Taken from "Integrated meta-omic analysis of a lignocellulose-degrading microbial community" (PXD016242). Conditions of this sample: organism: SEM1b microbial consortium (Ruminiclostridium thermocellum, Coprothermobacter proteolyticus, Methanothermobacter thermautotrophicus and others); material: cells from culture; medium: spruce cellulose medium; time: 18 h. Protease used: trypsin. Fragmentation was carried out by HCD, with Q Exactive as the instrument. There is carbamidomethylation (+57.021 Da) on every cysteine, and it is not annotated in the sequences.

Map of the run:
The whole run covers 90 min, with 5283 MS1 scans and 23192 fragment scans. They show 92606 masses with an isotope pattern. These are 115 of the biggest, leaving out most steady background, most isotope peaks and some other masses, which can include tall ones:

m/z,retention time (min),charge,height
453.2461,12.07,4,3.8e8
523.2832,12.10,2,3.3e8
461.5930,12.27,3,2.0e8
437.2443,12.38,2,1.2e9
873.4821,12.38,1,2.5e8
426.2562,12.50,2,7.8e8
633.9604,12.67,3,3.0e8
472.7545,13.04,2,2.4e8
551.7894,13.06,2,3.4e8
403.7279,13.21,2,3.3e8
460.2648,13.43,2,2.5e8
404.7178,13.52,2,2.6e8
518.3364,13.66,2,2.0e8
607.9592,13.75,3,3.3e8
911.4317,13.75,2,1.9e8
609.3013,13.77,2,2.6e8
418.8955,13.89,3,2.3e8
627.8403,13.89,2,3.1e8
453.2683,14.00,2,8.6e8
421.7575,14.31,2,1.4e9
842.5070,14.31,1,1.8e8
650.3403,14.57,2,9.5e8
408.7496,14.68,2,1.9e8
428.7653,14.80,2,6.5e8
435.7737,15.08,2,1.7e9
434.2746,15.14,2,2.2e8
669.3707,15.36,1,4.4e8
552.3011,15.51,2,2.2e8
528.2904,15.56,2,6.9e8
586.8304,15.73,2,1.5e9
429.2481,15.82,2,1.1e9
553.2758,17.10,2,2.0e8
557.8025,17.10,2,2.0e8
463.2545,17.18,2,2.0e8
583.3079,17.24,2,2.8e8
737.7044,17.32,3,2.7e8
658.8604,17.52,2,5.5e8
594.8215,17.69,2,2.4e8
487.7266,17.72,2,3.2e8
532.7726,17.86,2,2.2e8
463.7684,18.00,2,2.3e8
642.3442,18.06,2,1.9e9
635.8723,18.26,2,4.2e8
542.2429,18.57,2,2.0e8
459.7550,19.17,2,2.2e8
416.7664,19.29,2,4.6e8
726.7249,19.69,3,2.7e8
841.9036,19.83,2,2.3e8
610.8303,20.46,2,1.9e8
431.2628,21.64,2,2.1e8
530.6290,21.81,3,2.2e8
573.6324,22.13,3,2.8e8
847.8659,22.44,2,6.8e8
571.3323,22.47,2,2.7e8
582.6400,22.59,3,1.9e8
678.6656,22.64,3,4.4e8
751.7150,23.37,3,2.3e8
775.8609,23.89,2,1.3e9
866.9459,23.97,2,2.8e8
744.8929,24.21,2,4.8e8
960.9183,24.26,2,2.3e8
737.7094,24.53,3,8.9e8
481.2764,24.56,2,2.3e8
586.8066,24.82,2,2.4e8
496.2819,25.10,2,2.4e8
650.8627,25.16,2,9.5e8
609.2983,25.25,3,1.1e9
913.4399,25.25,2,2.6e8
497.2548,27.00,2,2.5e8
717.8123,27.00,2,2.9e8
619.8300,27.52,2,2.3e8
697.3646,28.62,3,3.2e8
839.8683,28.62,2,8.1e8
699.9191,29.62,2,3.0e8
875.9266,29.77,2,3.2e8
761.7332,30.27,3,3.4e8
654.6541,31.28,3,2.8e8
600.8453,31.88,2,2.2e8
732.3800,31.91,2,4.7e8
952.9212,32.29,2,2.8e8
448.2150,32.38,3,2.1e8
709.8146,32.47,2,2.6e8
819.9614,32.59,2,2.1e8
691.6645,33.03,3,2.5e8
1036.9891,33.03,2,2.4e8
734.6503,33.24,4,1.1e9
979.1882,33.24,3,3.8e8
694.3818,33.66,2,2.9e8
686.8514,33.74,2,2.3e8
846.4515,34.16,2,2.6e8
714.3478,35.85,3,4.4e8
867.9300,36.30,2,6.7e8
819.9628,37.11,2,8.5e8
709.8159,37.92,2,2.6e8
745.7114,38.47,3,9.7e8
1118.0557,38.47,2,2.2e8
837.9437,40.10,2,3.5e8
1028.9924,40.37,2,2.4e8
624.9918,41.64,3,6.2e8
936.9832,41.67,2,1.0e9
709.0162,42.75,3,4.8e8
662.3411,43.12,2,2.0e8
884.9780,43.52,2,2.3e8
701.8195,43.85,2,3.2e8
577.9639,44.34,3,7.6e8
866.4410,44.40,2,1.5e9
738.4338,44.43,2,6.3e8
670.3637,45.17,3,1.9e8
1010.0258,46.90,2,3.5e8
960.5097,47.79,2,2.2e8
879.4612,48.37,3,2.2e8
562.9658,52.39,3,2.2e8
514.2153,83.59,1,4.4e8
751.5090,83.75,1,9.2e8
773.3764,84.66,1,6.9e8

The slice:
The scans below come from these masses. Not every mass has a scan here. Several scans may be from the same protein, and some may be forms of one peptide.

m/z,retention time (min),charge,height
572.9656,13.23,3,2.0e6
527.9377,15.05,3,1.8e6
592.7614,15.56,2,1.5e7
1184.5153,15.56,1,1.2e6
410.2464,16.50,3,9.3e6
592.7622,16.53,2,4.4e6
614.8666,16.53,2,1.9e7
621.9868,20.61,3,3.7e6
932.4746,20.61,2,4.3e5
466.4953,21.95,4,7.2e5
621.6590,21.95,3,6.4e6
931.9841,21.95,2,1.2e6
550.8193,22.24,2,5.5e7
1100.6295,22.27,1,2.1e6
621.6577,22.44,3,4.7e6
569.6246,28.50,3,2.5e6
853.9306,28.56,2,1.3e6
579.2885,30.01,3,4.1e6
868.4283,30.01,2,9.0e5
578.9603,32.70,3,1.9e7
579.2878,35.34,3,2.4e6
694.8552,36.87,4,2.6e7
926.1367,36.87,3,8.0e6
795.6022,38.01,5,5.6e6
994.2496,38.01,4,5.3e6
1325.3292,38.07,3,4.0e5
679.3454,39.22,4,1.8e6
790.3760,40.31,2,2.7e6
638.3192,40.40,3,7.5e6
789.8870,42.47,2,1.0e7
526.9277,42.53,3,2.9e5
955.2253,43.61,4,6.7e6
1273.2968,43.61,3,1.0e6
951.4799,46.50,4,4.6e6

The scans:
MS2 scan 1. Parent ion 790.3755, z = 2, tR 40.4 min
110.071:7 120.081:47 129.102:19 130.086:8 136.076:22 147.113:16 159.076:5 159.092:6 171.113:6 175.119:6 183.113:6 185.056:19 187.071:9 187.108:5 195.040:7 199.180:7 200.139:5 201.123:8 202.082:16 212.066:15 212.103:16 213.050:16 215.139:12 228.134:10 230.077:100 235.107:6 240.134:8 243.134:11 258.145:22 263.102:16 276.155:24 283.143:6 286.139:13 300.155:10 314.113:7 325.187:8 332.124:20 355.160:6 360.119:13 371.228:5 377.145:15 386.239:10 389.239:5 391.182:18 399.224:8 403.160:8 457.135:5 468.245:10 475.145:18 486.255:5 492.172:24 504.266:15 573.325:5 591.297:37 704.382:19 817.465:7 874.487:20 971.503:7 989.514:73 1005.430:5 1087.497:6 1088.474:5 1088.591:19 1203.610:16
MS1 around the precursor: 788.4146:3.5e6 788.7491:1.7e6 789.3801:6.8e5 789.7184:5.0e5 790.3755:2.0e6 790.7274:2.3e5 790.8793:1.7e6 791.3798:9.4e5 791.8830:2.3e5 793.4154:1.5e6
What each peak is:
230.077	b2
989.514	y9
120.081	imm. F
591.297	y5
492.172	b4
276.155	y2
258.145	y2-H2O
874.487	y8
704.382	y6
129.102	y1-H2O
1088.591	y10
475.145	b4-NH3
391.182	y3
147.113	y1
263.102	internal FD
1203.610	y11
213.050	b2-NH3
202.082	a2
212.066	b2-H2O
377.145	b3
504.266	y4
360.119	b3-NH3
286.139	internal N[+0.9840]GL
201.123	internal LS
130.086	y1-NH3
399.224	internal N[+0.9840]GLL
817.465	y7
971.503	y9-H2O
183.113	internal LS-H2O
235.107	internal FD-CO
171.113	internal GL
371.228	internal GLLS
486.255	y4-H2O
Putative IDs:
* DNFDVN[+0.9840]GLLSLDEK - confident, 99%
Source protein: Serine--tRNA ligase (serS, A3DI04, Acetivibrio thermocellus)

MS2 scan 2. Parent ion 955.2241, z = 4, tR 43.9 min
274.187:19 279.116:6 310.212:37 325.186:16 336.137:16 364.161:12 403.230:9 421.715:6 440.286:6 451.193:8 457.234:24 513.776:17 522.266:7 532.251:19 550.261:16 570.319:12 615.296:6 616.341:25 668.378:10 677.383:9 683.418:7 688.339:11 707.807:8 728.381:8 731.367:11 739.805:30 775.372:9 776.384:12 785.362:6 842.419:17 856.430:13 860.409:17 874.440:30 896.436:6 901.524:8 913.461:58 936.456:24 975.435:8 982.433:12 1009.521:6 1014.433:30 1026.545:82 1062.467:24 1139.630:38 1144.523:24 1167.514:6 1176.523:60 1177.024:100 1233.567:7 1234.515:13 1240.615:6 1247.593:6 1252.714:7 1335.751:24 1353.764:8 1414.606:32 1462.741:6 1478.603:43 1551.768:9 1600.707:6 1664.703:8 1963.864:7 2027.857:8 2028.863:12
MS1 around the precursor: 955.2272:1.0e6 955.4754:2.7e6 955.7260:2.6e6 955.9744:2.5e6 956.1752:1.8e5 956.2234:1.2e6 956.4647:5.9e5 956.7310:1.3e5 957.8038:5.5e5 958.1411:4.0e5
What each peak is:
1177.024	y21^2 M+1
1026.545	b9
1176.523	y21^2
913.461	b8
1478.603	y13
1139.630	b10
1414.606	y13-CH4SO
1014.433	y18^2
739.805	y13^2
616.341	y5
1335.751	b12-H2O
1144.523	y21-CH4SO^2
1062.467	y9
457.234	b8^2
274.187	y2
860.409	y7
842.419	b7
513.776	b9^2
325.186	internal IPN
550.261	internal PHESV
1234.515	y11
364.161	internal PHE
570.319	b10^2
2028.863	y18 M+1
982.433	y18-CH4SO^2
688.339	internal PNIPHE
731.367	y6
668.378	b12-H2O^2
403.230	y3
677.383	b12^2
1664.703	y15
707.807	y13-CH4SO^2
975.435	y8
1353.764	b12
728.381	b6
2027.857	y18
451.193	internal PHES
1252.714	b11
1963.864	y18-CH4SO
1600.707	y15-CH4SO
615.296	b5
421.715	b7^2
1167.514	y21-H2O^2
1009.521	b9-NH3
896.436	b8-NH3
Putative IDs:
* KIDEELNAILLTIPNIPHESVPM[+15.9949]GDSDEDNVEVR - confident, 99%
Source protein: Serine--tRNA ligase (serS, A3DI04, Acetivibrio thermocellus)

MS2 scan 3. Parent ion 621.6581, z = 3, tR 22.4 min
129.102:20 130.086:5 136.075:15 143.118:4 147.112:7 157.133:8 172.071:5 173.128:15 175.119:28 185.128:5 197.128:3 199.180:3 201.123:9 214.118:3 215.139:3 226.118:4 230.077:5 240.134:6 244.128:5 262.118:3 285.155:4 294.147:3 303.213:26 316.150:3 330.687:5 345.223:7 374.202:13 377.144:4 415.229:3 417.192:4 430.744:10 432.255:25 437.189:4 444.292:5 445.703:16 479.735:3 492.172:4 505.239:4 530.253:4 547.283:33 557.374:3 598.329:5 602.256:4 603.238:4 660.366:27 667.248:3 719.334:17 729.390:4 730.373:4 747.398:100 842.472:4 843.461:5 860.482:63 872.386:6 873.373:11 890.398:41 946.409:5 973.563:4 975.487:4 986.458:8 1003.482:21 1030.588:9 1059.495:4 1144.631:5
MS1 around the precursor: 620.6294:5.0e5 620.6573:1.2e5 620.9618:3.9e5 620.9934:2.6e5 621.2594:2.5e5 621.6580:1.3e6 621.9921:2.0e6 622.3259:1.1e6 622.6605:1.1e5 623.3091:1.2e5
What each peak is:
747.398	y6
860.482	y7
890.398	b8
547.283	y4
175.119	y1
660.366	y5
303.213	y2
432.255	y3
1003.482	b9
719.334	b6
445.703	b8^2
173.128	internal LS-CO
374.202	y6^2
873.373	b8-NH3
430.744	y7^2
201.123	internal LS
1030.588	y9
986.458	b9-NH3
872.386	b8-H2O
330.687	y5^2
172.071	internal NG
843.461	y7-NH3
1144.631	y10
230.077	internal DN
244.128	b2
975.487	a9
377.144	internal DNF
842.472	y7-H2O
505.239	b4
530.253	y4-NH3
417.192	b7^2
973.563	y8
285.155	internal NGL
602.256	b5-H2O
730.373	y6-NH3
603.238	b5-NH3
226.118	b2-H2O
729.390	y6-H2O
437.189	b8-NH3^2
492.172	internal DNFD
214.118	internal VN
262.118	internal NF
316.150	internal SLD
415.229	y3-NH3
Putative IDs:
* KDNFDVNGLLSLDEKR - confident, 99%
Source protein: Serine--tRNA ligase (serS, A3DI04, Acetivibrio thermocellus)

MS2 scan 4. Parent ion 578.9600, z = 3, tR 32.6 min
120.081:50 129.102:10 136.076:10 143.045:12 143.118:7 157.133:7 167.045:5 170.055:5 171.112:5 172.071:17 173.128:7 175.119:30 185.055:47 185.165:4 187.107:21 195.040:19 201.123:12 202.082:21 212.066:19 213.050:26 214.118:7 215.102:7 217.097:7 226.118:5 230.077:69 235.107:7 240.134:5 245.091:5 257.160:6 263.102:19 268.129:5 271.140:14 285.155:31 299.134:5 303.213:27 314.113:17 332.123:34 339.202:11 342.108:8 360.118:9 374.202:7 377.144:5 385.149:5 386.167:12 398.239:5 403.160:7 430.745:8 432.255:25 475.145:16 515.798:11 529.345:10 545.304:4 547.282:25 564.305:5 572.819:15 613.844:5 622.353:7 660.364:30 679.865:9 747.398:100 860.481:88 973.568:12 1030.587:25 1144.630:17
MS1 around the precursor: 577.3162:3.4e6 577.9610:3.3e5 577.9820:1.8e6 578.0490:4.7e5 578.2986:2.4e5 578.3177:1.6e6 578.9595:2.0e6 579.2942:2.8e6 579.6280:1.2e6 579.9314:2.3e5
Compared with scan 3, the neutral mass is about 128.09 Da lighter. The peaks in common include scan 3's y5, y6, y6^2, y7, y7^2, y8, y9 and y10. Shifted by that mass: that scan's b4 to 377.144 (b3 here).
What each peak is:
747.398	y6
860.481	y7
230.077	b2
120.081	imm. F
285.155	internal NGL
660.364	y5
175.119	y1
303.213	y2
213.050	b2-NH3
1030.587	y9
547.282	y4
432.255	y3
202.082	a2
187.107	internal DV-CO
263.102	internal FD
212.066	b2-H2O
1144.630	y10
172.071	internal NG
475.145	b4-NH3
572.819	y10^2
271.140	internal VNG
386.167	internal DVNG
201.123	internal LS
973.568	y8
515.798	y9^2
360.118	b3-NH3
679.865	y12^2
430.745	y7^2
622.353	y11^2
374.202	y6^2
235.107	internal FD-CO
143.118	internal GL-CO
173.128	internal LS-CO
214.118	internal VN
215.102	internal DV
377.144	b3
564.305	y10-NH3^2
171.112	internal GL
398.239	internal NGLL
613.844	y11-NH3^2
Putative IDs:
* DNFDVNGLLSLDEKR - confident, 99%
Source protein: Serine--tRNA ligase (serS, A3DI04, Acetivibrio thermocellus)

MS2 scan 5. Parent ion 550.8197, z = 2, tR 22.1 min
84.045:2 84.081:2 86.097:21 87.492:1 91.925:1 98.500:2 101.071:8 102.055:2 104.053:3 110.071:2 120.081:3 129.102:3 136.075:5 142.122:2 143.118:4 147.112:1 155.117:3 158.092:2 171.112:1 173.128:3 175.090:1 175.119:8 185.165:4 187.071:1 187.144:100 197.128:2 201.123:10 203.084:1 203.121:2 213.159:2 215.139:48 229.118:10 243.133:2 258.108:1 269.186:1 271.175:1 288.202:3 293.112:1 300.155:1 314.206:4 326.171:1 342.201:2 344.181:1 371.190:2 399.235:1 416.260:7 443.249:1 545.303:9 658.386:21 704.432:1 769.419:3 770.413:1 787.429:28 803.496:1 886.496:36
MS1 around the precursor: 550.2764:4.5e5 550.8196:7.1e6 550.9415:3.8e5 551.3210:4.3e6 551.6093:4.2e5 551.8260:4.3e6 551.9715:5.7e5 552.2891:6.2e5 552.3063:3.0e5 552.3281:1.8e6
What each peak is:
187.144	a2
215.139	b2
886.496	y7
787.429	y6
86.097	imm. L/I
658.386	y5
229.118	internal VE
201.123	internal VE-CO
545.303	y4
175.119	y1
101.071	imm. Q
416.260	y3
314.206	b3
185.165	internal LV-CO
769.419	y6-H2O
288.202	y2
84.045	imm. E-H2O
197.128	b2-H2O
102.055	imm. E
213.159	internal LV
342.201	internal LVE
243.133	internal EL
371.190	internal LEQ
158.092	y1-NH3
399.235	y3-NH3
271.175	y2-NH3
443.249	b4
258.108	internal EQ
Putative IDs:
* TLVELEQLR - confident, 99%
Source protein: Serine--tRNA ligase (serS, A3DI04, Acetivibrio thermocellus)

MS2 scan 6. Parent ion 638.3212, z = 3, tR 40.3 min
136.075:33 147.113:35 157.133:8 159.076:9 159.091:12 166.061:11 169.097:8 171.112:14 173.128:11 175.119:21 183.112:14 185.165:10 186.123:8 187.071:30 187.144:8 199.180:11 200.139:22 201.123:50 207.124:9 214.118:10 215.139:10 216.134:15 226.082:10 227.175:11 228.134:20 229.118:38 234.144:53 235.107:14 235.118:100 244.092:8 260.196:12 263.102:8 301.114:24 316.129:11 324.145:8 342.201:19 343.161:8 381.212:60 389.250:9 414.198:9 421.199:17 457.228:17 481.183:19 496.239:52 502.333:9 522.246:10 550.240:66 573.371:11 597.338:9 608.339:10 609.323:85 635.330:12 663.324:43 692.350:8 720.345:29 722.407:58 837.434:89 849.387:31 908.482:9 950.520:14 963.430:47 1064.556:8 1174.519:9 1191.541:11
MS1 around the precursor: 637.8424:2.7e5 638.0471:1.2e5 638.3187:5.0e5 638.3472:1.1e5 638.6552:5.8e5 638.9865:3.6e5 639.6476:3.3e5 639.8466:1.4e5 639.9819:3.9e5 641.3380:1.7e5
What each peak is:
235.118	b2
837.434	y7
609.323	y5
550.240	b4
381.212	y3
722.407	y6
234.144	y2
496.239	y4
201.123	internal LD-CO
963.430	b8
663.324	b5
229.118	internal LD
147.113	y1
849.387	b7
187.071	internal GE
720.345	b6
301.114	internal GEN
200.139	internal NL-CO
228.134	internal NL
342.201	internal LDI
457.228	internal DILD
421.199	b3
216.134	y2-H2O
171.112	internal IG
235.107	internal FS
950.520	y8
635.330	a5
159.091	imm. W
227.175	internal IL
1191.541	b10
199.180	internal IL-CO
316.129	internal WE
522.246	a4
226.082	internal EN-H2O
414.198	internal IGEN
1174.519	b10-NH3
159.076	internal GE-CO
207.124	a2
263.102	internal DF
1064.556	y9
324.145	internal HW
343.161	internal NLD
244.092	internal EN
692.350	a6
Putative IDs:
* PHWEIGENLDILDFSK - confident, 99%
Source protein: Serine--tRNA ligase (serS, A3DI04, Acetivibrio thermocellus)

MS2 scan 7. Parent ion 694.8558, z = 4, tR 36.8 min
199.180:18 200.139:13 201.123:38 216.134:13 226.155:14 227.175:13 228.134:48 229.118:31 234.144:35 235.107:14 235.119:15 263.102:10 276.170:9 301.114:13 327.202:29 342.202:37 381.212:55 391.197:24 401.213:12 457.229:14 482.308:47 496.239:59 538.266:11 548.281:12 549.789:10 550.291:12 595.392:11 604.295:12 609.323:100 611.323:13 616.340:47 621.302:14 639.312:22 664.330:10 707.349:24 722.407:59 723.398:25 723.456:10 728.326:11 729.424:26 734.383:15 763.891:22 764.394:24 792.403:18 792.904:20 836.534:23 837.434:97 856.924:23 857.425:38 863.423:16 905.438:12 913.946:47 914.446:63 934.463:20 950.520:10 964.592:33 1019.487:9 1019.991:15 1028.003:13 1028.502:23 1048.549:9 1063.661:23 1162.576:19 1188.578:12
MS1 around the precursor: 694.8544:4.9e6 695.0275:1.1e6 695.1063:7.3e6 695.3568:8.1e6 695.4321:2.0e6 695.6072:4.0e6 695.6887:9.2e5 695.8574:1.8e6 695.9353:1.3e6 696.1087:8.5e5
Against scan 6, the neutral mass is about 863.45 Da heavier. Recurring here: scan 6's y2, y3, y4, y5, y6, y7 and y8.
What each peak is:
609.323	y5
837.434	y7
914.446	b15^2 M+1
496.239	y4
722.407	y6
381.212	y3
228.134	internal NL
913.946	b15^2
857.425	b14^2 M+1
201.123	internal LD-CO
342.202	internal LDI
234.144	y2
229.118	internal LD
327.202	internal TPK
391.197	b3
707.349	b11^2
764.394	b12^2 M+1
1028.502	b17^2 M+1
856.924	b14^2
763.891	b12^2
639.312	b5
792.904	b13^2 M+1
792.403	b13^2
199.180	internal IL-CO
235.119	internal PH
1019.991	b17-NH3^2 M+1
235.107	internal FS
226.155	internal PK
457.229	internal DILD
621.302	b5-H2O
200.139	internal NL-CO
1028.003	b17^2
227.175	internal IL
301.114	internal GEN
216.134	y2-H2O
905.438	b15-NH3^2
550.291	b9^2 M+1
538.266	b4
263.102	internal FD
950.520	y8
549.789	b9^2
1019.487	b17-NH3^2
276.170	b2
Putative IDs:
* KFDFTPKPHWEIGENLDILDFSK - confident, 99%
Source protein: Serine--tRNA ligase (serS, A3DI04, Acetivibrio thermocellus)

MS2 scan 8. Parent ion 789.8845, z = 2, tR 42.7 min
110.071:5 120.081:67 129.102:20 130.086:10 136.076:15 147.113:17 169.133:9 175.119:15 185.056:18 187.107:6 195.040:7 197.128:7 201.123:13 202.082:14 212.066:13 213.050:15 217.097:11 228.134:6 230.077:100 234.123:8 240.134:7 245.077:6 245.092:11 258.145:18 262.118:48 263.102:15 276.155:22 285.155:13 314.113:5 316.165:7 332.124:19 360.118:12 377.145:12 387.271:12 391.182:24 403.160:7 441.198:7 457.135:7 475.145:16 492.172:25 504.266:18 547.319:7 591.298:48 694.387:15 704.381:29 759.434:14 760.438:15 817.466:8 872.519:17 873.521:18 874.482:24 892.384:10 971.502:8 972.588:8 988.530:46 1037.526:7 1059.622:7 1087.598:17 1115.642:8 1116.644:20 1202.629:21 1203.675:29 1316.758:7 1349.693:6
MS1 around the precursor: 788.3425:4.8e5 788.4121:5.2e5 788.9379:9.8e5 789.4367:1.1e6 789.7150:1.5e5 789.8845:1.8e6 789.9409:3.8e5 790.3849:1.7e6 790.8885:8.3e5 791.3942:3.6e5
Against scan 1, this peptide measures about 0.98 Da lighter. Recurring here: scan 1's y1, y2, y3, y4, y5, y6, y7 and y8. Moved by the same mass: that scan's y9 to 988.530, y10 to 1087.598, y11 to 1202.629.
What each peak is:
230.077	b2
120.081	imm. F
591.298	y5
262.118	internal NF
988.530	y9
704.381	y6
492.172	b4
391.182	y3
874.482	y8
276.155	y2
1202.629	y11
129.102	y1-H2O
258.145	y2-H2O
504.266	y4
1087.598	y10
147.113	y1
475.145	b4-NH3
263.102	internal FD
213.050	b2-NH3
202.082	a2
285.155	internal NGL
212.066	b2-H2O
201.123	internal LS
377.145	b3
360.118	b3-NH3
130.086	y1-NH3
234.123	internal NF-CO
817.466	y7
971.502	y9-NH3
1349.693	y12
245.077	internal DE
Putative IDs:
* DNFDVNGLLSLDEK - confident, 99%
Source protein: Serine--tRNA ligase (serS, A3DI04, Acetivibrio thermocellus)

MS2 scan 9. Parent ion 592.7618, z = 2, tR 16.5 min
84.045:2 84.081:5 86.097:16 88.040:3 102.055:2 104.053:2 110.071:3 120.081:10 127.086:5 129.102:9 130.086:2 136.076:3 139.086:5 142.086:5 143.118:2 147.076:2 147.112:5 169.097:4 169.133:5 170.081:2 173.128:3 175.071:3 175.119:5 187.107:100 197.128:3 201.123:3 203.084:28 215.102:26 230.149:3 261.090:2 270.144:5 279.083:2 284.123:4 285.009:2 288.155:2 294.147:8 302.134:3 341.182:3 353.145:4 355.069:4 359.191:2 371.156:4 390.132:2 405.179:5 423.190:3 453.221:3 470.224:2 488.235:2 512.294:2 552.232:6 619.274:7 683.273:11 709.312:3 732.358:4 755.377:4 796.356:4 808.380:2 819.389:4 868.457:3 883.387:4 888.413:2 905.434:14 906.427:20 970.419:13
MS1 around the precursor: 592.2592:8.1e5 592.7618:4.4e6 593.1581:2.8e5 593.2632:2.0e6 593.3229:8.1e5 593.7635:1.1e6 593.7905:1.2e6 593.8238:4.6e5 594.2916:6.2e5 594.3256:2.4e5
What each peak is:
187.107	a2
215.102	b2
906.427	y8-CH4SO
86.097	imm. L/I
970.419	y8
683.273	y5
129.102	y1-H2O
294.147	y2
619.274	y5-CH4SO
552.232	y4
84.081	imm. K-NH3
147.112	y1
270.144	internal SSL-H2O
405.179	y3-H2O
819.389	y7-CH4SO
796.356	y6
732.358	y6-CH4SO
883.387	y7
371.156	b4-H2O
284.123	b3-H2O
173.128	internal SL-CO
423.190	y3
230.149	y2-CH4SO
88.040	a1
201.123	internal SL
175.071	internal SS
302.134	b3
104.053	imm. M
147.076	internal SS-CO
102.055	imm. E
488.235	y4-CH4SO
390.132	internal MEE
130.086	y1-NH3
261.090	internal ME
84.045	imm. E-H2O
288.155	internal SSL
359.191	y3-CH4SO
Putative IDs:
* DVSSLMEEM[+15.9949]K - confident, 99%
Source protein: Serine--tRNA ligase (serS, A3DI04, Acetivibrio thermocellus)

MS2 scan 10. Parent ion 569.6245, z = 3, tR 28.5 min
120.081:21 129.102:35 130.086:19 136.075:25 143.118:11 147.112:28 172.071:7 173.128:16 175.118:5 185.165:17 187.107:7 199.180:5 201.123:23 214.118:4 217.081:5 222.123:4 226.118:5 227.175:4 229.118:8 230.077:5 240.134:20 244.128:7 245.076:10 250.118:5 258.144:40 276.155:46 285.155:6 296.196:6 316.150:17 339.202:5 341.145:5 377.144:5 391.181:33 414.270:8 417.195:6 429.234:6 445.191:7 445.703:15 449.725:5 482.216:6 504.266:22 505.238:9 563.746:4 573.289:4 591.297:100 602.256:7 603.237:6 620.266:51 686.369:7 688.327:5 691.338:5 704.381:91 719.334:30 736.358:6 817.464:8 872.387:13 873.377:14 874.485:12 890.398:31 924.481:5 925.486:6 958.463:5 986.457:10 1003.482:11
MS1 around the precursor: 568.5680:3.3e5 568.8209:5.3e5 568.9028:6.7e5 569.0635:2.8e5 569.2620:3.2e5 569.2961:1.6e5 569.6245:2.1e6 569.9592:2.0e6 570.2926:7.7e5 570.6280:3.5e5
Relative to scan 8, this peptide measures about 128.10 Da heavier. The peaks in common include that scan's y1, y2, y3, y4, y5, y6, y7 and y8. Shifted by that mass: that scan's b3 to 505.238 (b4 here), b4 to 620.266 (b5 here).
What each peak is:
591.297	y5
704.381	y6
620.266	b5
276.155	y2
258.144	y2-H2O
129.102	y1-H2O
391.181	y3
890.398	b8
719.334	b6
147.112	y1
201.123	internal LS
504.266	y4
120.081	imm. F
130.086	y1-NH3
316.150	internal SLD
173.128	internal LS-CO
445.703	b8^2
873.377	b8-NH3
872.387	b8-H2O
874.485	y8
1003.482	b9
986.457	b9-NH3
245.076	internal DE
505.238	b4
229.118	internal LD
817.464	y7
172.071	internal NG
244.128	b2
686.369	y6-H2O
445.191	internal SLDE
602.256	b5-H2O
285.155	internal NGL
429.234	y8-NH3^2
417.195	b7^2
603.237	b5-NH3
341.145	b3-NH3
691.338	a6
226.118	b2-H2O
230.077	internal DN
377.144	internal DNF
217.081	internal DE-CO
199.180	internal LL-CO
573.289	y5-H2O
227.175	internal LL
214.118	internal VN
Putative IDs:
* KDNFDVNGLLSLDEK - confident, 99%
Source protein: Serine--tRNA ligase (serS, A3DI04, Acetivibrio thermocellus)

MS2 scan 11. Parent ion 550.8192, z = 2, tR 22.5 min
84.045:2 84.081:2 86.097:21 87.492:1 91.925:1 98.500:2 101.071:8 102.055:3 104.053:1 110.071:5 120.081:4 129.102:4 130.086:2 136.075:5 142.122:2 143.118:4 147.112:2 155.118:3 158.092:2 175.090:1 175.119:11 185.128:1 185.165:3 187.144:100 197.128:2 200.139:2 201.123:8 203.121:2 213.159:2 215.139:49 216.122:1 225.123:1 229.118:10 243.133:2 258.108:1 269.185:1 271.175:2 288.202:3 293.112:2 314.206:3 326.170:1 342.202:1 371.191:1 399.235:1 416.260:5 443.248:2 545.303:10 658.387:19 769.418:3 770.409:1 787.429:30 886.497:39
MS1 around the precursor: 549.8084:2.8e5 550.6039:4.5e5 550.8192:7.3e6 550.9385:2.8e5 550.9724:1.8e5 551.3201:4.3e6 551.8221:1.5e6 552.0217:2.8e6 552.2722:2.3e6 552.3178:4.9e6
The same precursor as scan 5 and at about the same time. Recurring here: that scan's b4, y1, y2, y3, y4, y5, y6 and y7.
What each peak is:
187.144	a2
215.139	b2
886.497	y7
787.429	y6
86.097	imm. L/I
658.387	y5
175.119	y1
545.303	y4
229.118	internal VE
201.123	internal VE-CO
101.071	imm. Q
416.260	y3
185.165	internal LV-CO
769.418	y6-H2O
314.206	b3
288.202	y2
102.055	imm. E
158.092	y1-NH3
243.133	internal EL
197.128	b2-H2O
213.159	internal LV
84.045	imm. E-H2O
271.175	y2-NH3
443.248	b4
770.409	y6-NH3
371.191	internal LEQ
399.235	y3-NH3
258.108	internal EQ
342.202	internal LVE
225.123	internal EL-H2O
Putative IDs:
* TLVELEQLR - confident, 99%
Source protein: Serine--tRNA ligase (serS, A3DI04, Acetivibrio thermocellus)

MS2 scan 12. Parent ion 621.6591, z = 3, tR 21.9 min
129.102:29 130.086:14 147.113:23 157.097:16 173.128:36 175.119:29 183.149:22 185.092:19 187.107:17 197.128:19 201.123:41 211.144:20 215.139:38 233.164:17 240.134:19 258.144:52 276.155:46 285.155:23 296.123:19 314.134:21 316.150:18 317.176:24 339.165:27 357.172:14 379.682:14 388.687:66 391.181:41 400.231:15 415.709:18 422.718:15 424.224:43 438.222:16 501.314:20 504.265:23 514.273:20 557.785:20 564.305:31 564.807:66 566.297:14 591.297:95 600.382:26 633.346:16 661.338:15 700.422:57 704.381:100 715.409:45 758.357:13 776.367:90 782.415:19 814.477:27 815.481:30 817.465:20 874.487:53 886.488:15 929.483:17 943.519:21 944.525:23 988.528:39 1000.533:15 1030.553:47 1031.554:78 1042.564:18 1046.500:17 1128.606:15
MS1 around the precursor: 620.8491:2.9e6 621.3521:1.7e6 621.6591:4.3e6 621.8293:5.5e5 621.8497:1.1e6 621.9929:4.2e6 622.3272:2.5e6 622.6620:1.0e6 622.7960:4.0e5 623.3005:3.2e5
Against scan 10, this peptide measures about 156.10 Da heavier. Shared peaks include scan 10's y1, y2, y3, y4, y5, y6, y7 and y8. Shifted by that mass: that scan's b2 to 400.231 (b3 here), b4 to 661.338 (b5 here), b5 to 776.367 (b6 here), b8 to 1046.500 (b9 here).
What each peak is:
704.381	y6
591.297	y5
776.367	b6
388.687	b6^2
874.487	y8
258.144	y2-H2O
276.155	y2
391.181	y3
988.528	y9
129.102	y1-H2O
504.265	y4
285.155	internal NGL
147.113	y1
817.465	y7
514.273	b4
316.150	internal SLD
1046.500	b9
438.222	b7^2
633.346	a5
400.231	b3
661.338	b5
379.682	b6-H2O^2
130.086	y1-NH3
758.357	b6-H2O
Putative IDs:
* RKDNFDVNGLLSLDEK - confident, 99%
Source protein: Serine--tRNA ligase (serS, A3DI04, Acetivibrio thermocellus)

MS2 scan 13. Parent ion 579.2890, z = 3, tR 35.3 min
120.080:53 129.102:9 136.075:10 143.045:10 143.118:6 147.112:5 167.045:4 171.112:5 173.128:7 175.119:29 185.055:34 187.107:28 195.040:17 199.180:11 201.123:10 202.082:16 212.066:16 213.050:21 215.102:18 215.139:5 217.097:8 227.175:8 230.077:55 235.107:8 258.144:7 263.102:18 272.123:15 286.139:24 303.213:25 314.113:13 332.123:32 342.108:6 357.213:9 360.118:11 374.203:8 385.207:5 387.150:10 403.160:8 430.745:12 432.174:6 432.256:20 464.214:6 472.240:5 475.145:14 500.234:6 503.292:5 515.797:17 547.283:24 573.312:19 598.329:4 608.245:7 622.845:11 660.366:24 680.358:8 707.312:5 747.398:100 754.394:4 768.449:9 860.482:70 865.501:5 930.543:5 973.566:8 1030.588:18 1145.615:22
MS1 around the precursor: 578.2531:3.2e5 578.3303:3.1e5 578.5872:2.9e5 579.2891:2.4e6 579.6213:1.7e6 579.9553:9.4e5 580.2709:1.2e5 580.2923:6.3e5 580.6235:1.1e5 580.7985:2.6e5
Compared with scan 4, this peptide measures about 0.99 Da heavier. The peaks in common include that scan's y5, y6, y6^2, y7, y7^2, y8, y9 and y9^2. Shifted by that mass, divided by the ion's charge: that scan's y10 to 1145.615, y10^2 to 573.312, y11^2 to 622.845, y12^2 to 680.358.
What each peak is:
747.398	y6
860.482	y7
230.077	b2
120.080	imm. F
175.119	y1
187.107	internal DV-CO
303.213	y2
286.139	internal N[+0.9840]GL
547.283	y4
660.366	y5
1145.615	y10
213.050	b2-NH3
432.256	y3
573.312	y10^2
215.102	internal DV
1030.588	y9
263.102	internal FD
515.797	y9^2
202.082	a2
212.066	b2-H2O
272.123	internal VN[+0.9840]G
475.145	b4-NH3
430.745	y7^2
622.845	y11^2
199.180	internal LL-CO
360.118	b3-NH3
387.150	internal DVN[+0.9840]G
201.123	internal LS
235.107	internal FD-CO
973.566	y8
227.175	internal LL
680.358	y12^2
374.203	y6^2
258.144	internal EK
173.128	internal LS-CO
143.118	internal GL-CO
385.207	internal VN[+0.9840]GL
171.112	internal GL
Putative IDs:
* DNFDVN[+0.9840]GLLSLDEKR - confident, 99%
Source protein: Serine--tRNA ligase (serS, A3DI04, Acetivibrio thermocellus)

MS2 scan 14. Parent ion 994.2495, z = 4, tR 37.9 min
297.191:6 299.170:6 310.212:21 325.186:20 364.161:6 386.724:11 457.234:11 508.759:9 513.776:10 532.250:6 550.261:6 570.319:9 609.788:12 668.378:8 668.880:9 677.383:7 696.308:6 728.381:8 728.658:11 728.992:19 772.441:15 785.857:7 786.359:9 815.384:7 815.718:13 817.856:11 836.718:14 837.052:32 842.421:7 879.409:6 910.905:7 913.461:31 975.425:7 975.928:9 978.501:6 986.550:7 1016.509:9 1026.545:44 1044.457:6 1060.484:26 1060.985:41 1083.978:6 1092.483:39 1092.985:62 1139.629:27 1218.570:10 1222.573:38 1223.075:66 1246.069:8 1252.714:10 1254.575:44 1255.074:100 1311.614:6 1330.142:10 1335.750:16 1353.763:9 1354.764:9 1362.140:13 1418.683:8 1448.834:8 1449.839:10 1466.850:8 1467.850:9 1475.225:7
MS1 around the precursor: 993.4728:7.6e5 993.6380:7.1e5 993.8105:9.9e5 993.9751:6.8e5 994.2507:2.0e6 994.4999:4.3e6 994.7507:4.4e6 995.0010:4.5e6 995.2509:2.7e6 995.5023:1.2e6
Compared with scan 2, this peptide measures about 156.10 Da heavier. Shared peaks include scan 2's b8^2, b9, b9^2, b10, b10^2, b11, b12 and b12^2. Shifted by that mass, divided by the ion's charge: that scan's y5 to 772.441 (y6 here), y7 to 1016.509 (y8 here), y9 to 1218.570 (y10 here), y13^2 to 817.856 (y14^2 here), y18^2 to 1092.483 (y19^2 here).
What each peak is:
1255.074	y22^2 M+1
1223.075	y22-CH4SO^2 M+1
1092.985	y19^2 M+1
1026.545	b9
1254.575	y22^2
1060.985	y19-CH4SO^2 M+1
1092.483	y19^2
1222.573	y22-CH4SO^2
837.052	y22^3 M+1
913.461	b8
1139.629	b10
1060.484	y19-CH4SO^2
325.186	internal IPN
728.992	y19^3 M+1
1335.750	b12-H2O
772.441	y6
836.718	y22^3
609.788	y10^2
457.234	b8^2
386.724	y6^2
728.658	y19^3
817.856	y14^2
513.776	b9^2
1252.714	b11
1449.839	b13-H2O M+1
1218.570	y10
975.928	y17^2 M+1
1354.764	b12 M+1
570.319	b10^2
1467.850	b13 M+1
1016.509	y8
668.880	b12-H2O^2 M+1
786.359	y14-CH4SO^2 M+1
1353.763	b12
508.759	y8^2
1466.850	b13
1448.834	b13-H2O
668.378	b12-H2O^2
1246.069	y22-NH3^2
728.381	b6
842.421	b7
677.383	b12^2
785.857	y14-CH4SO^2
910.905	y16^2
975.425	y17^2
299.170	internal LNA
1083.978	y19-NH3^2
364.161	internal PHE
696.308	y18^3
550.261	internal PHESV
Putative IDs:
* KIDEELNAILLTIPNIPHESVPM[+15.9949]GDSDEDNVEVRR - probable, 90%
Source protein: Serine--tRNA ligase (serS, A3DI04, Acetivibrio thermocellus)

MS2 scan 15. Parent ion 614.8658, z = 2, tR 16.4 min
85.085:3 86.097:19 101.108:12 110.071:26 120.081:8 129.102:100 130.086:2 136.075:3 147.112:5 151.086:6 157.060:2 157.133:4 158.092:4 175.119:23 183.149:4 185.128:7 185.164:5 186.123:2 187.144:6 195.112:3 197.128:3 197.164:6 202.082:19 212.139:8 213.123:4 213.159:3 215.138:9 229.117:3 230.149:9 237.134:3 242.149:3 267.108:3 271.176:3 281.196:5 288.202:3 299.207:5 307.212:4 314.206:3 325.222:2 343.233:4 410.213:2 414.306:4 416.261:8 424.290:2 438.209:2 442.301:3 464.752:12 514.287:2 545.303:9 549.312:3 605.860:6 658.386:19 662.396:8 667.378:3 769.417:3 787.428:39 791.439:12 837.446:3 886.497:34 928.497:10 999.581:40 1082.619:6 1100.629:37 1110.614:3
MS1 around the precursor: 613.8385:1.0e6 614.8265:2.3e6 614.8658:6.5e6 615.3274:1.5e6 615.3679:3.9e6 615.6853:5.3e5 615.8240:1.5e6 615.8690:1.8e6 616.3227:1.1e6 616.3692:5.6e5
Compared with scan 5, this peptide measures about 128.09 Da heavier. Recurring here: scan 5's y1, y2, y3, y4, y5, y6 and y7. Moved by the same mass: scan 5's b2 to 343.233 (b3 here), b3 to 442.301 (b4 here).
What each peak is:
999.581	y8
787.428	y6
1100.629	y9
886.497	y7
175.119	y1
86.097	imm. L/I
658.386	y5
101.108	a1
230.149	b2
545.303	y4
215.138	internal TL
416.261	y3
212.139	b2-H2O
187.144	internal TL-CO
605.860	precursor-H2O^2
1082.619	y9-H2O
185.164	internal LV-CO
158.092	y1-NH3
414.306	a4
213.123	b2-NH3
343.233	b3
769.417	y6-H2O
442.301	b4
242.149	internal QL
271.176	y2-NH3
288.202	y2
213.159	internal LV
314.206	internal TLV
197.128	internal TL-H2O
229.117	internal VE
325.222	b3-H2O
424.290	b4-H2O
Putative IDs:
* KTLVELEQLR - confident, 99%
Source protein: Serine--tRNA ligase (serS, A3DI04, Acetivibrio thermocellus)

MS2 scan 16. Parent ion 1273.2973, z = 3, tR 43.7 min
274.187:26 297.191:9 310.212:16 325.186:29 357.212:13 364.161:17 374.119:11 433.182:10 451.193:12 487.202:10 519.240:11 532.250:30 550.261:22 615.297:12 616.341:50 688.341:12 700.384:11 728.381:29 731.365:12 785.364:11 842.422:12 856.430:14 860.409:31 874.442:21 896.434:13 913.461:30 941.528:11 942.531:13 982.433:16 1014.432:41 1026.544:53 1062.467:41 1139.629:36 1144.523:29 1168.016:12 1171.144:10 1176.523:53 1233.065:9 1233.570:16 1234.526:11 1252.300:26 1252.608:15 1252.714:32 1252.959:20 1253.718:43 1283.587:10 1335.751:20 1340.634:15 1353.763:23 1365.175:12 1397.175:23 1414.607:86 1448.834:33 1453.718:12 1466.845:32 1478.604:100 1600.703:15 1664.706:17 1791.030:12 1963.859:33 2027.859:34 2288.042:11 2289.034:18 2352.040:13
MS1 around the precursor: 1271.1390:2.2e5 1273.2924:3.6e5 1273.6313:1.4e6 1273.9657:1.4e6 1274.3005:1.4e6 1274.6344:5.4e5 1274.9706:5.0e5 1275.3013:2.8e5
Same neutral mass as scan 2, in a different charge state and at about the same time. Shared peaks include that scan's y7, y9, y11, y13, y15, y18, y18^2 and y21^2.
What each peak is:
1478.604	y13
1414.607	y13-CH4SO
1026.544	b9
1176.523	y21^2
616.341	y5
1253.718	b11 M+1
1062.467	y9
1014.432	y18^2
1139.629	b10
2027.859	y18
1448.834	b13-H2O
1963.859	y18-CH4SO
1252.714	b11
1466.845	b13
860.409	y7
913.461	b8
1144.523	y21-CH4SO^2
325.186	internal IPN
728.381	b6
274.187	y2
1353.763	b12
550.261	internal PHESV
1335.751	b12-H2O
2289.034	y21-CH4SO M+1
1664.706	y15
364.161	internal PHE
1233.570	y22^2 M+1
982.433	y18-CH4SO^2
1600.703	y15-CH4SO
896.434	b8-NH3
2352.040	y21
357.212	b3
451.193	internal PHES
842.422	b7
1791.030	b16
688.341	internal PNIPHE
615.297	b5
731.365	y6
1168.016	y21-NH3^2
2288.042	y21-CH4SO
700.384	a6
1234.526	y11
374.119	internal DEE
487.202	internal IDEE
1283.587	y23^2
1233.065	y22^2
Putative IDs:
* KIDEELNAILLTIPNIPHESVPM[+15.9949]GDSDEDNVEVR - confident, 99%
Source protein: Serine--tRNA ligase (serS, A3DI04, Acetivibrio thermocellus)

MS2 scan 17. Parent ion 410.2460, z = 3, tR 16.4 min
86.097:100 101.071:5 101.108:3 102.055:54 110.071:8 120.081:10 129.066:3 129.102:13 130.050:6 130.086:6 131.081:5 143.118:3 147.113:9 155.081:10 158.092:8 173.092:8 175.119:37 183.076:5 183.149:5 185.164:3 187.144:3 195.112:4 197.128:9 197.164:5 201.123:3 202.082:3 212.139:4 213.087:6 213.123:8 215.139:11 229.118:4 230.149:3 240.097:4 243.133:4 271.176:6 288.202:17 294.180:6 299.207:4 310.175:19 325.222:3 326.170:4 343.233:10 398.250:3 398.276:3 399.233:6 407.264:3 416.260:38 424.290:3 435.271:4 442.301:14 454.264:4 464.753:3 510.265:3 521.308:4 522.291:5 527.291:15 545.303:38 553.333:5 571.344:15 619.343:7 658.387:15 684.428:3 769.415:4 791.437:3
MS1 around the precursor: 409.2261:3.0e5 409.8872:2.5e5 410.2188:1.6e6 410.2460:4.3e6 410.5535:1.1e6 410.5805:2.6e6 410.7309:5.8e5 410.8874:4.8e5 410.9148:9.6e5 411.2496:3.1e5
Same neutral mass as scan 15, in a different charge state and at about the same time. Recurring here: that scan's b2, b3, b4, y1, y2, y3, y4 and y5.
What each peak is:
86.097	imm. L/I
102.055	imm. E
416.260	y3
545.303	y4
175.119	y1
288.202	y2
658.387	y5
571.344	b5
527.291	y4-H2O
442.301	b4
215.139	internal TL
343.233	b3
197.128	internal TL-H2O
213.123	b2-NH3
158.092	y1-NH3
399.233	y3-NH3
271.176	y2-NH3
101.071	imm. Q
553.333	b5-H2O
769.415	y6-H2O
212.139	b2-H2O
243.133	internal EL
229.118	internal VE
684.428	b6
424.290	b4-H2O
325.222	b3-H2O
230.149	b2
398.250	y3-H2O
101.108	a1
187.144	internal TL-CO
201.123	internal VE-CO
Putative IDs:
* KTLVELEQLR - confident, 99%
Source protein: Serine--tRNA ligase (serS, A3DI04, Acetivibrio thermocellus)

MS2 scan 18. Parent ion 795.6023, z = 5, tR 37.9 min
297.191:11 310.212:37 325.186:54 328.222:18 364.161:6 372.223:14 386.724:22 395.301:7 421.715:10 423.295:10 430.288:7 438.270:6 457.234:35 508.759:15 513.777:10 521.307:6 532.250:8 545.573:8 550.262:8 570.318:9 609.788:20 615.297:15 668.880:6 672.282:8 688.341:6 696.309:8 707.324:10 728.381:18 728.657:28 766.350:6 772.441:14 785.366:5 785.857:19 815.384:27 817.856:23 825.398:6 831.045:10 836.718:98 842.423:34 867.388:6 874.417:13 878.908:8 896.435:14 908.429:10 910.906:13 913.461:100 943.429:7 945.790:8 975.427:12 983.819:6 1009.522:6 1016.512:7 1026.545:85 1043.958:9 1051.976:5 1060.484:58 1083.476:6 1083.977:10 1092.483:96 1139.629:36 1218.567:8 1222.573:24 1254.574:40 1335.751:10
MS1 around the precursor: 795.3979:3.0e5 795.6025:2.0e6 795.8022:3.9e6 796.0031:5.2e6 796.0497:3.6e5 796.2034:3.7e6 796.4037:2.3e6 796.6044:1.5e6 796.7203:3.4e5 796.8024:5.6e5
Same neutral mass as scan 14, at another charge and at about the same time. Recurring here: that scan's y14^2, y16^2, y17^2, y18^3, y19^2, y19^3, y22^2 and y22^3.
What each peak is:
913.461	b8
836.718	y22^3
1092.483	y19^2
1026.545	b9
1060.484	y19-CH4SO^2
325.186	internal IPN
1254.574	y22^2
310.212	internal LLT-H2O
1139.629	b10
457.234	b8^2
842.423	b7
728.657	y19^3
1222.573	y22-CH4SO^2
817.856	y14^2
386.724	y6^2
609.788	y10^2
785.857	y14-CH4SO^2
328.222	internal LLT
728.381	b6
615.297	b5
508.759	y8^2
772.441	y6
896.435	b8-NH3
874.417	y23^3
910.906	y16^2
975.427	y17^2
1335.751	b12-H2O
421.715	b7^2
513.777	b9^2
1083.977	y19-NH3^2
570.318	b10^2
1043.958	y18^2
1218.567	y10
696.309	y18^3
878.908	y16-CH4SO^2
545.573	y14^3
945.790	y25^3
550.262	internal PHESV
1016.512	y8
943.429	y17-CH4SO^2
430.288	y3
1009.522	b9-NH3
825.398	b7-NH3
438.270	internal IPNI
364.161	internal PHE
1083.476	y19-H2O^2
688.341	internal PNIPHE
867.388	y15^2
766.350	y20^3
Putative IDs:
* KIDEELNAILLTIPNIPHESVPM[+15.9949]GDSDEDNVEVRR - confident, 99%
Source protein: Serine--tRNA ligase (serS, A3DI04, Acetivibrio thermocellus)

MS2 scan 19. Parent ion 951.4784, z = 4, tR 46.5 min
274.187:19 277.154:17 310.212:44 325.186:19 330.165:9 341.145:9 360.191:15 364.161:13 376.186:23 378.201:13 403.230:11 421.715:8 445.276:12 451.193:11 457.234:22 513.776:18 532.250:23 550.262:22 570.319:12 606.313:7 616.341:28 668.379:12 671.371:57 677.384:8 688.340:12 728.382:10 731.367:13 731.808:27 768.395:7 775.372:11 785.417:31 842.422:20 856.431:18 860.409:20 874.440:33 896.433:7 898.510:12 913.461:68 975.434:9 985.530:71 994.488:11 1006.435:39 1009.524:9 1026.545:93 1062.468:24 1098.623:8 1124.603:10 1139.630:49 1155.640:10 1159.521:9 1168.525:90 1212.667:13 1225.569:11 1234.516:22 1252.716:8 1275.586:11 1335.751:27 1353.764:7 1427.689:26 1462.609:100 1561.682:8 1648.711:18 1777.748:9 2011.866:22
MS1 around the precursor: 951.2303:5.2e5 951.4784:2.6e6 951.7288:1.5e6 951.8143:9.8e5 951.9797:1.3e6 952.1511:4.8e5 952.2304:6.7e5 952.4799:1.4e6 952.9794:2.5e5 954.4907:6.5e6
What each peak is:
1462.609	y13
1026.545	b9
1168.525	y21^2
913.461	b8
1139.630	b10
1006.435	y18^2
616.341	y5
731.808	y13^2
1335.751	b12-H2O
1062.468	y9
1234.516	y11
457.234	b8^2
2011.866	y18
550.262	internal PHESV
860.409	y7
842.422	b7
325.186	internal IPN
274.187	y2
513.776	b9^2
1648.711	y15
731.367	y6
364.161	internal PHE
570.319	b10^2
688.340	internal PNIPHE
668.379	b12-H2O^2
1275.586	y23^2
403.230	y3
451.193	internal PHES
728.382	b6
1159.521	y21-H2O^2
975.434	y8
1777.748	y16
1009.524	b9-NH3
1561.682	y14
677.384	b12^2
421.715	b7^2
1252.716	b11
1353.764	b12
896.433	b8-NH3
Putative IDs:
* KIDEELNAILLTIPNIPHESVPMGDSDEDNVEVR isolated at M+1 - confident, 99%
Source protein: Serine--tRNA ligase (serS, A3DI04, Acetivibrio thermocellus)

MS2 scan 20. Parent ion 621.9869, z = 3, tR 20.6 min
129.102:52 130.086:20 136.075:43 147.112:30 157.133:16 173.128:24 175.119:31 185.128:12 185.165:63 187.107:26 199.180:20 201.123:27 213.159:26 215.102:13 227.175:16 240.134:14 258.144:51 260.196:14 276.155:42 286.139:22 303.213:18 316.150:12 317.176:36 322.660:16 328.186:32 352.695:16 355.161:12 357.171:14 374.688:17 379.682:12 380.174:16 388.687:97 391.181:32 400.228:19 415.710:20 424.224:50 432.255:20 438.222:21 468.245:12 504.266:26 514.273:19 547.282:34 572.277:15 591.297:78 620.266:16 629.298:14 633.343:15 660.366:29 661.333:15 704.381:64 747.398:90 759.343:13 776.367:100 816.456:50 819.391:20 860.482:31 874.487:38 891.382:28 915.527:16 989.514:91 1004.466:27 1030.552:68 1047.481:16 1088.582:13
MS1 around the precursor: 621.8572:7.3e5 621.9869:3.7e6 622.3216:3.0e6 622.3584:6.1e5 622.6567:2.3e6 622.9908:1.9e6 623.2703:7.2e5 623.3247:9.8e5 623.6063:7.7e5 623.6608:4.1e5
Relative to scan 12, the neutral mass is about 0.98 Da heavier. Recurring here: that scan's b7^2, y1, y2, y3, y4, y5, y6 and y8. Shifted by that mass: that scan's b9 to 1047.481, y9 to 989.514.
What each peak is:
776.367	b6
388.687	b6^2
989.514	y9
591.297	y5
704.381	y6
129.102	y1-H2O
258.144	y2-H2O
276.155	y2
874.487	y8
391.181	y3
147.112	y1
201.123	internal LS
504.266	y4
187.107	internal DV-CO
173.128	internal LS-CO
286.139	internal N[+0.9840]GL
438.222	b7^2
130.086	y1-NH3
199.180	internal LL-CO
400.228	b3
514.273	b4
322.660	b5-NH3^2
352.695	y6^2
380.174	b6-NH3^2
227.175	internal LL
1047.481	b9
572.277	b10-NH3^2
1088.582	y10
759.343	b6-NH3
215.102	internal DV
316.150	internal SLD
379.682	b6-H2O^2
Putative IDs:
* RKDNFDVN[+0.9840]GLLSLDEK - confident, 99%
Source protein: Serine--tRNA ligase (serS, A3DI04, Acetivibrio thermocellus)

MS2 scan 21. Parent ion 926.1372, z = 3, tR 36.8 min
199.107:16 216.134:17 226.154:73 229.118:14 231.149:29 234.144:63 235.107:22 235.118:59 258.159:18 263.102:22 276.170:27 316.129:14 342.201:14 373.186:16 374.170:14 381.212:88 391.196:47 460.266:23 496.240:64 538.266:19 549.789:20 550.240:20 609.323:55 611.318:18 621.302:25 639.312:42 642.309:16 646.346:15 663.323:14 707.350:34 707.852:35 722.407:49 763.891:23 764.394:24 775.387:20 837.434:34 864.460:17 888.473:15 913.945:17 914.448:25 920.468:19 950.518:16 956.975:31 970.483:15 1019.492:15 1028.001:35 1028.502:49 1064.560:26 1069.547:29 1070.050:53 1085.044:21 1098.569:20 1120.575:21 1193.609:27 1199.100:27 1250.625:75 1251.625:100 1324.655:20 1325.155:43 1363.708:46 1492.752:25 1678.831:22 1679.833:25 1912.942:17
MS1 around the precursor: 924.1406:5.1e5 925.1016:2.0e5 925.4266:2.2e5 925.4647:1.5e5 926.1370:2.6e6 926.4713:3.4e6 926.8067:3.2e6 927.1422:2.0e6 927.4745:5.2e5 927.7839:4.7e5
Same neutral mass as scan 7, at another charge and at about the same time. Shared peaks include scan 7's b17^2, y2, y3, y4, y5, y6, y7 and y8.
What each peak is:
1251.625	y11 M+1
381.212	y3
1250.625	y11
226.154	internal PK
496.240	y4
234.144	y2
235.118	internal PH
609.323	y5
1070.050	y18^2 M+1
722.407	y6
1028.502	b17^2 M+1
391.196	b3
1363.708	y12
1325.155	y22^2 M+1
639.312	b5
707.852	b11^2 M+1
1028.001	b17^2
707.350	b11^2
837.434	y7
956.975	y16^2
1069.547	y18^2
276.170	b2
1193.609	y10
1064.560	y9
1679.833	y14 M+1
1492.752	y13
621.302	b5-H2O
914.448	b15^2 M+1
764.394	b12^2 M+1
763.891	b12^2
460.266	internal PKPH
1678.831	y14
235.107	internal FS
263.102	internal FD
775.387	internal PKPHWE
1324.655	y22^2
549.789	b9^2
1098.569	b9
550.240	internal PHWE
538.266	b4
920.468	precursor-NH3^3
611.318	a5
258.159	b2-H2O
913.945	b15^2
1912.942	y16
864.460	b7
216.134	y2-H2O
373.186	b3-H2O
199.107	internal TP
950.518	y8
1019.492	b17-NH3^2
646.346	internal PKPHW
970.483	b16^2
342.201	internal LDI
663.323	internal PHWEI
229.118	internal LD
374.170	b3-NH3
316.129	internal WE
Putative IDs:
* KFDFTPKPHWEIGENLDILDFSK - confident, 99%
Source protein: Serine--tRNA ligase (serS, A3DI04, Acetivibrio thermocellus)

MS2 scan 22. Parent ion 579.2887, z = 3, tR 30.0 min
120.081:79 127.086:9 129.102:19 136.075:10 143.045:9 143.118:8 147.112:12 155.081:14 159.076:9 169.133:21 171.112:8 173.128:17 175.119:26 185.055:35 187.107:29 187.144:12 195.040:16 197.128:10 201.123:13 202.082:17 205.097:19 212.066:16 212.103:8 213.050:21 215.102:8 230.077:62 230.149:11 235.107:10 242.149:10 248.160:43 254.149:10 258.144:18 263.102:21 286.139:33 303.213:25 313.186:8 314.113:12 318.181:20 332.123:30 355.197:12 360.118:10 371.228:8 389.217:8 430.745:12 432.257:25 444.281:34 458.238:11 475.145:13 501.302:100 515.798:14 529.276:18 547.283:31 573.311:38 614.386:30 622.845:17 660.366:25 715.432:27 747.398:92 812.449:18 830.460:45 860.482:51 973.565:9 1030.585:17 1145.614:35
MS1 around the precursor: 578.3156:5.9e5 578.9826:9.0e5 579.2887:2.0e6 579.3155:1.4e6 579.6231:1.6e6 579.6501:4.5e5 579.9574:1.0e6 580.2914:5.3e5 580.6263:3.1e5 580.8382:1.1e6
The same precursor as scan 13, but 5 min earlier. The peaks in common include scan 13's y7, y7^2, y8, y9, y9^2, y10, y10^2 and y11^2.
What each peak is:
747.398	y6
120.081	imm. F
230.077	b2
860.482	y7
573.311	y10^2
1145.614	y10
286.139	internal N[+0.9840]GL
547.283	y4
187.107	internal DV-CO
175.119	y1
660.366	y5
303.213	y2
432.257	y3
263.102	internal FD
213.050	b2-NH3
258.144	internal EK
529.276	y4-H2O
173.128	internal LS-CO
202.082	a2
1030.585	y9
622.845	y11^2
212.066	b2-H2O
515.798	y9^2
201.123	internal LS
475.145	b4-NH3
430.745	y7^2
230.149	internal EK-CO
235.107	internal FD-CO
360.118	b3-NH3
973.565	y8
171.112	internal GL
215.102	internal DV
143.118	internal GL-CO
371.228	internal GLLS
Putative IDs:
* DNFDVN[+0.9840]GLLSLDEKR - confident, 99%
Source protein: Serine--tRNA ligase (serS, A3DI04, Acetivibrio thermocellus)

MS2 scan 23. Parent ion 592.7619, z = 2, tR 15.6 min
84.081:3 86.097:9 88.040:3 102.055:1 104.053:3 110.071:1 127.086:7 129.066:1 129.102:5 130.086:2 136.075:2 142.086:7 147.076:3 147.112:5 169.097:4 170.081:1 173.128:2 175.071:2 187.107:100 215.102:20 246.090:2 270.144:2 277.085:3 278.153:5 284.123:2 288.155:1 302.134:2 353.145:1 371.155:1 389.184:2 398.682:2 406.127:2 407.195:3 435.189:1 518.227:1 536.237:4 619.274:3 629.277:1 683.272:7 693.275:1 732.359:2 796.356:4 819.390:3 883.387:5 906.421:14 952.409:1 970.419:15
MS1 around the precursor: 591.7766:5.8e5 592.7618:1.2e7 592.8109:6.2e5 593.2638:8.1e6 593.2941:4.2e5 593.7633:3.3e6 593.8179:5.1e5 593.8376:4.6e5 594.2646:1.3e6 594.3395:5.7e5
The same precursor as scan 9. A modification may sit on another residue here, which would move the fragments between the two sites. Recurring here: scan 9's b2, b3, y1, y5, y6, y7 and y8.
What each peak is:
187.107	a2
215.102	b2
970.419	y8
906.421	y8-CH4SO
86.097	imm. L/I
683.272	y5
278.153	y2
147.112	y1
129.102	y1-H2O
883.387	y7
536.237	y4
796.356	y6
84.081	imm. K-NH3
819.390	y7-CH4SO
619.274	y5-CH4SO
147.076	internal SS-CO
88.040	a1
277.085	internal M[+15.9949]E
407.195	y3
104.053	imm. M
270.144	internal SSL-H2O
406.127	internal M[+15.9949]EE
284.123	b3-H2O
130.086	y1-NH3
175.071	internal SS
732.359	y6-CH4SO
389.184	y3-H2O
398.682	y6^2
302.134	b3
371.155	b4-H2O
518.227	y4-H2O
435.189	internal SSLM[+15.9949]
288.155	internal SSL
102.055	imm. E
952.409	y8-H2O
Putative IDs:
* DVSSLM[+15.9949]EEMK - confident, 99%
Source protein: Serine--tRNA ligase (serS, A3DI04, Acetivibrio thermocellus)

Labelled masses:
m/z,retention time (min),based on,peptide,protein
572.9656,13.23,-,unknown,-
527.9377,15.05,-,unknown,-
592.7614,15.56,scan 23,DVSSLM[+15.9949]EEMK,serS
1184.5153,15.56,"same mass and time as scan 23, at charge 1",DVSSLM[+15.9949]EEMK,serS
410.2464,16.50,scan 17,KTLVELEQLR,serS
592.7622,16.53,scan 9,DVSSLMEEM[+15.9949]K,serS
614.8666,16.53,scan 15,KTLVELEQLR,serS
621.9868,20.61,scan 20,RKDNFDVN[+0.9840]GLLSLDEK,serS
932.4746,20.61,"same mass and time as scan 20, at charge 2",RKDNFDVN[+0.9840]GLLSLDEK,serS
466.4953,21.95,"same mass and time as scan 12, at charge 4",RKDNFDVNGLLSLDEK,serS
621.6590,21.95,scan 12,RKDNFDVNGLLSLDEK,serS
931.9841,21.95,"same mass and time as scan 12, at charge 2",RKDNFDVNGLLSLDEK,serS
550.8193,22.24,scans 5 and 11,TLVELEQLR,serS
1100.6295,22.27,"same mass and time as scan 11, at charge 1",TLVELEQLR,serS
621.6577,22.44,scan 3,KDNFDVNGLLSLDEKR,serS
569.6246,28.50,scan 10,KDNFDVNGLLSLDEK,serS
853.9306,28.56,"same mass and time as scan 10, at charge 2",KDNFDVNGLLSLDEK,serS
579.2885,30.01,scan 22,DNFDVN[+0.9840]GLLSLDEKR,serS
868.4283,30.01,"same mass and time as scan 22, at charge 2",DNFDVN[+0.9840]GLLSLDEKR,serS
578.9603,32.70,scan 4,DNFDVNGLLSLDEKR,serS
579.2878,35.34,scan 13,DNFDVN[+0.9840]GLLSLDEKR,serS
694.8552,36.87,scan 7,KFDFTPKPHWEIGENLDILDFSK,serS
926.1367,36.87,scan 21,KFDFTPKPHWEIGENLDILDFSK,serS
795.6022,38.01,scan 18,KIDEELNAILLTIPNIPHESVPM[+15.9949]GDSDEDNVEVRR,serS
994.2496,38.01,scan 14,KIDEELNAILLTIPNIPHESVPM[+15.9949]GDSDEDNVEVRR,serS
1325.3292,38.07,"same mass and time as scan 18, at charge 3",KIDEELNAILLTIPNIPHESVPM[+15.9949]GDSDEDNVEVRR,serS
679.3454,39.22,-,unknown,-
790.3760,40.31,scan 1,DNFDVN[+0.9840]GLLSLDEK,serS
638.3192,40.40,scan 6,PHWEIGENLDILDFSK,serS
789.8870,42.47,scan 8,DNFDVNGLLSLDEK,serS
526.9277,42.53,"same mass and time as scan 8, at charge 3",DNFDVNGLLSLDEK,serS
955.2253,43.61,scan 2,KIDEELNAILLTIPNIPHESVPM[+15.9949]GDSDEDNVEVR,serS
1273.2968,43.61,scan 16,KIDEELNAILLTIPNIPHESVPM[+15.9949]GDSDEDNVEVR,serS
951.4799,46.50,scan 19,KIDEELNAILLTIPNIPHESVPMGDSDEDNVEVR isolated at M+1,serS

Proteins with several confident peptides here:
- Scans 1, 2, 3, 4, 5, 6, 7, 8, 9, 10, 11, 12, 13, 14, 15, 16, 17, 18, 19, 20, 21, 22 and 23: 12 peptides of Serine--tRNA ligase (serS, A3DI04, Acetivibrio thermocellus). These scans cover residues 21-37, 39-48, 67-76, 91-125 and 131-153 of its 423 residues.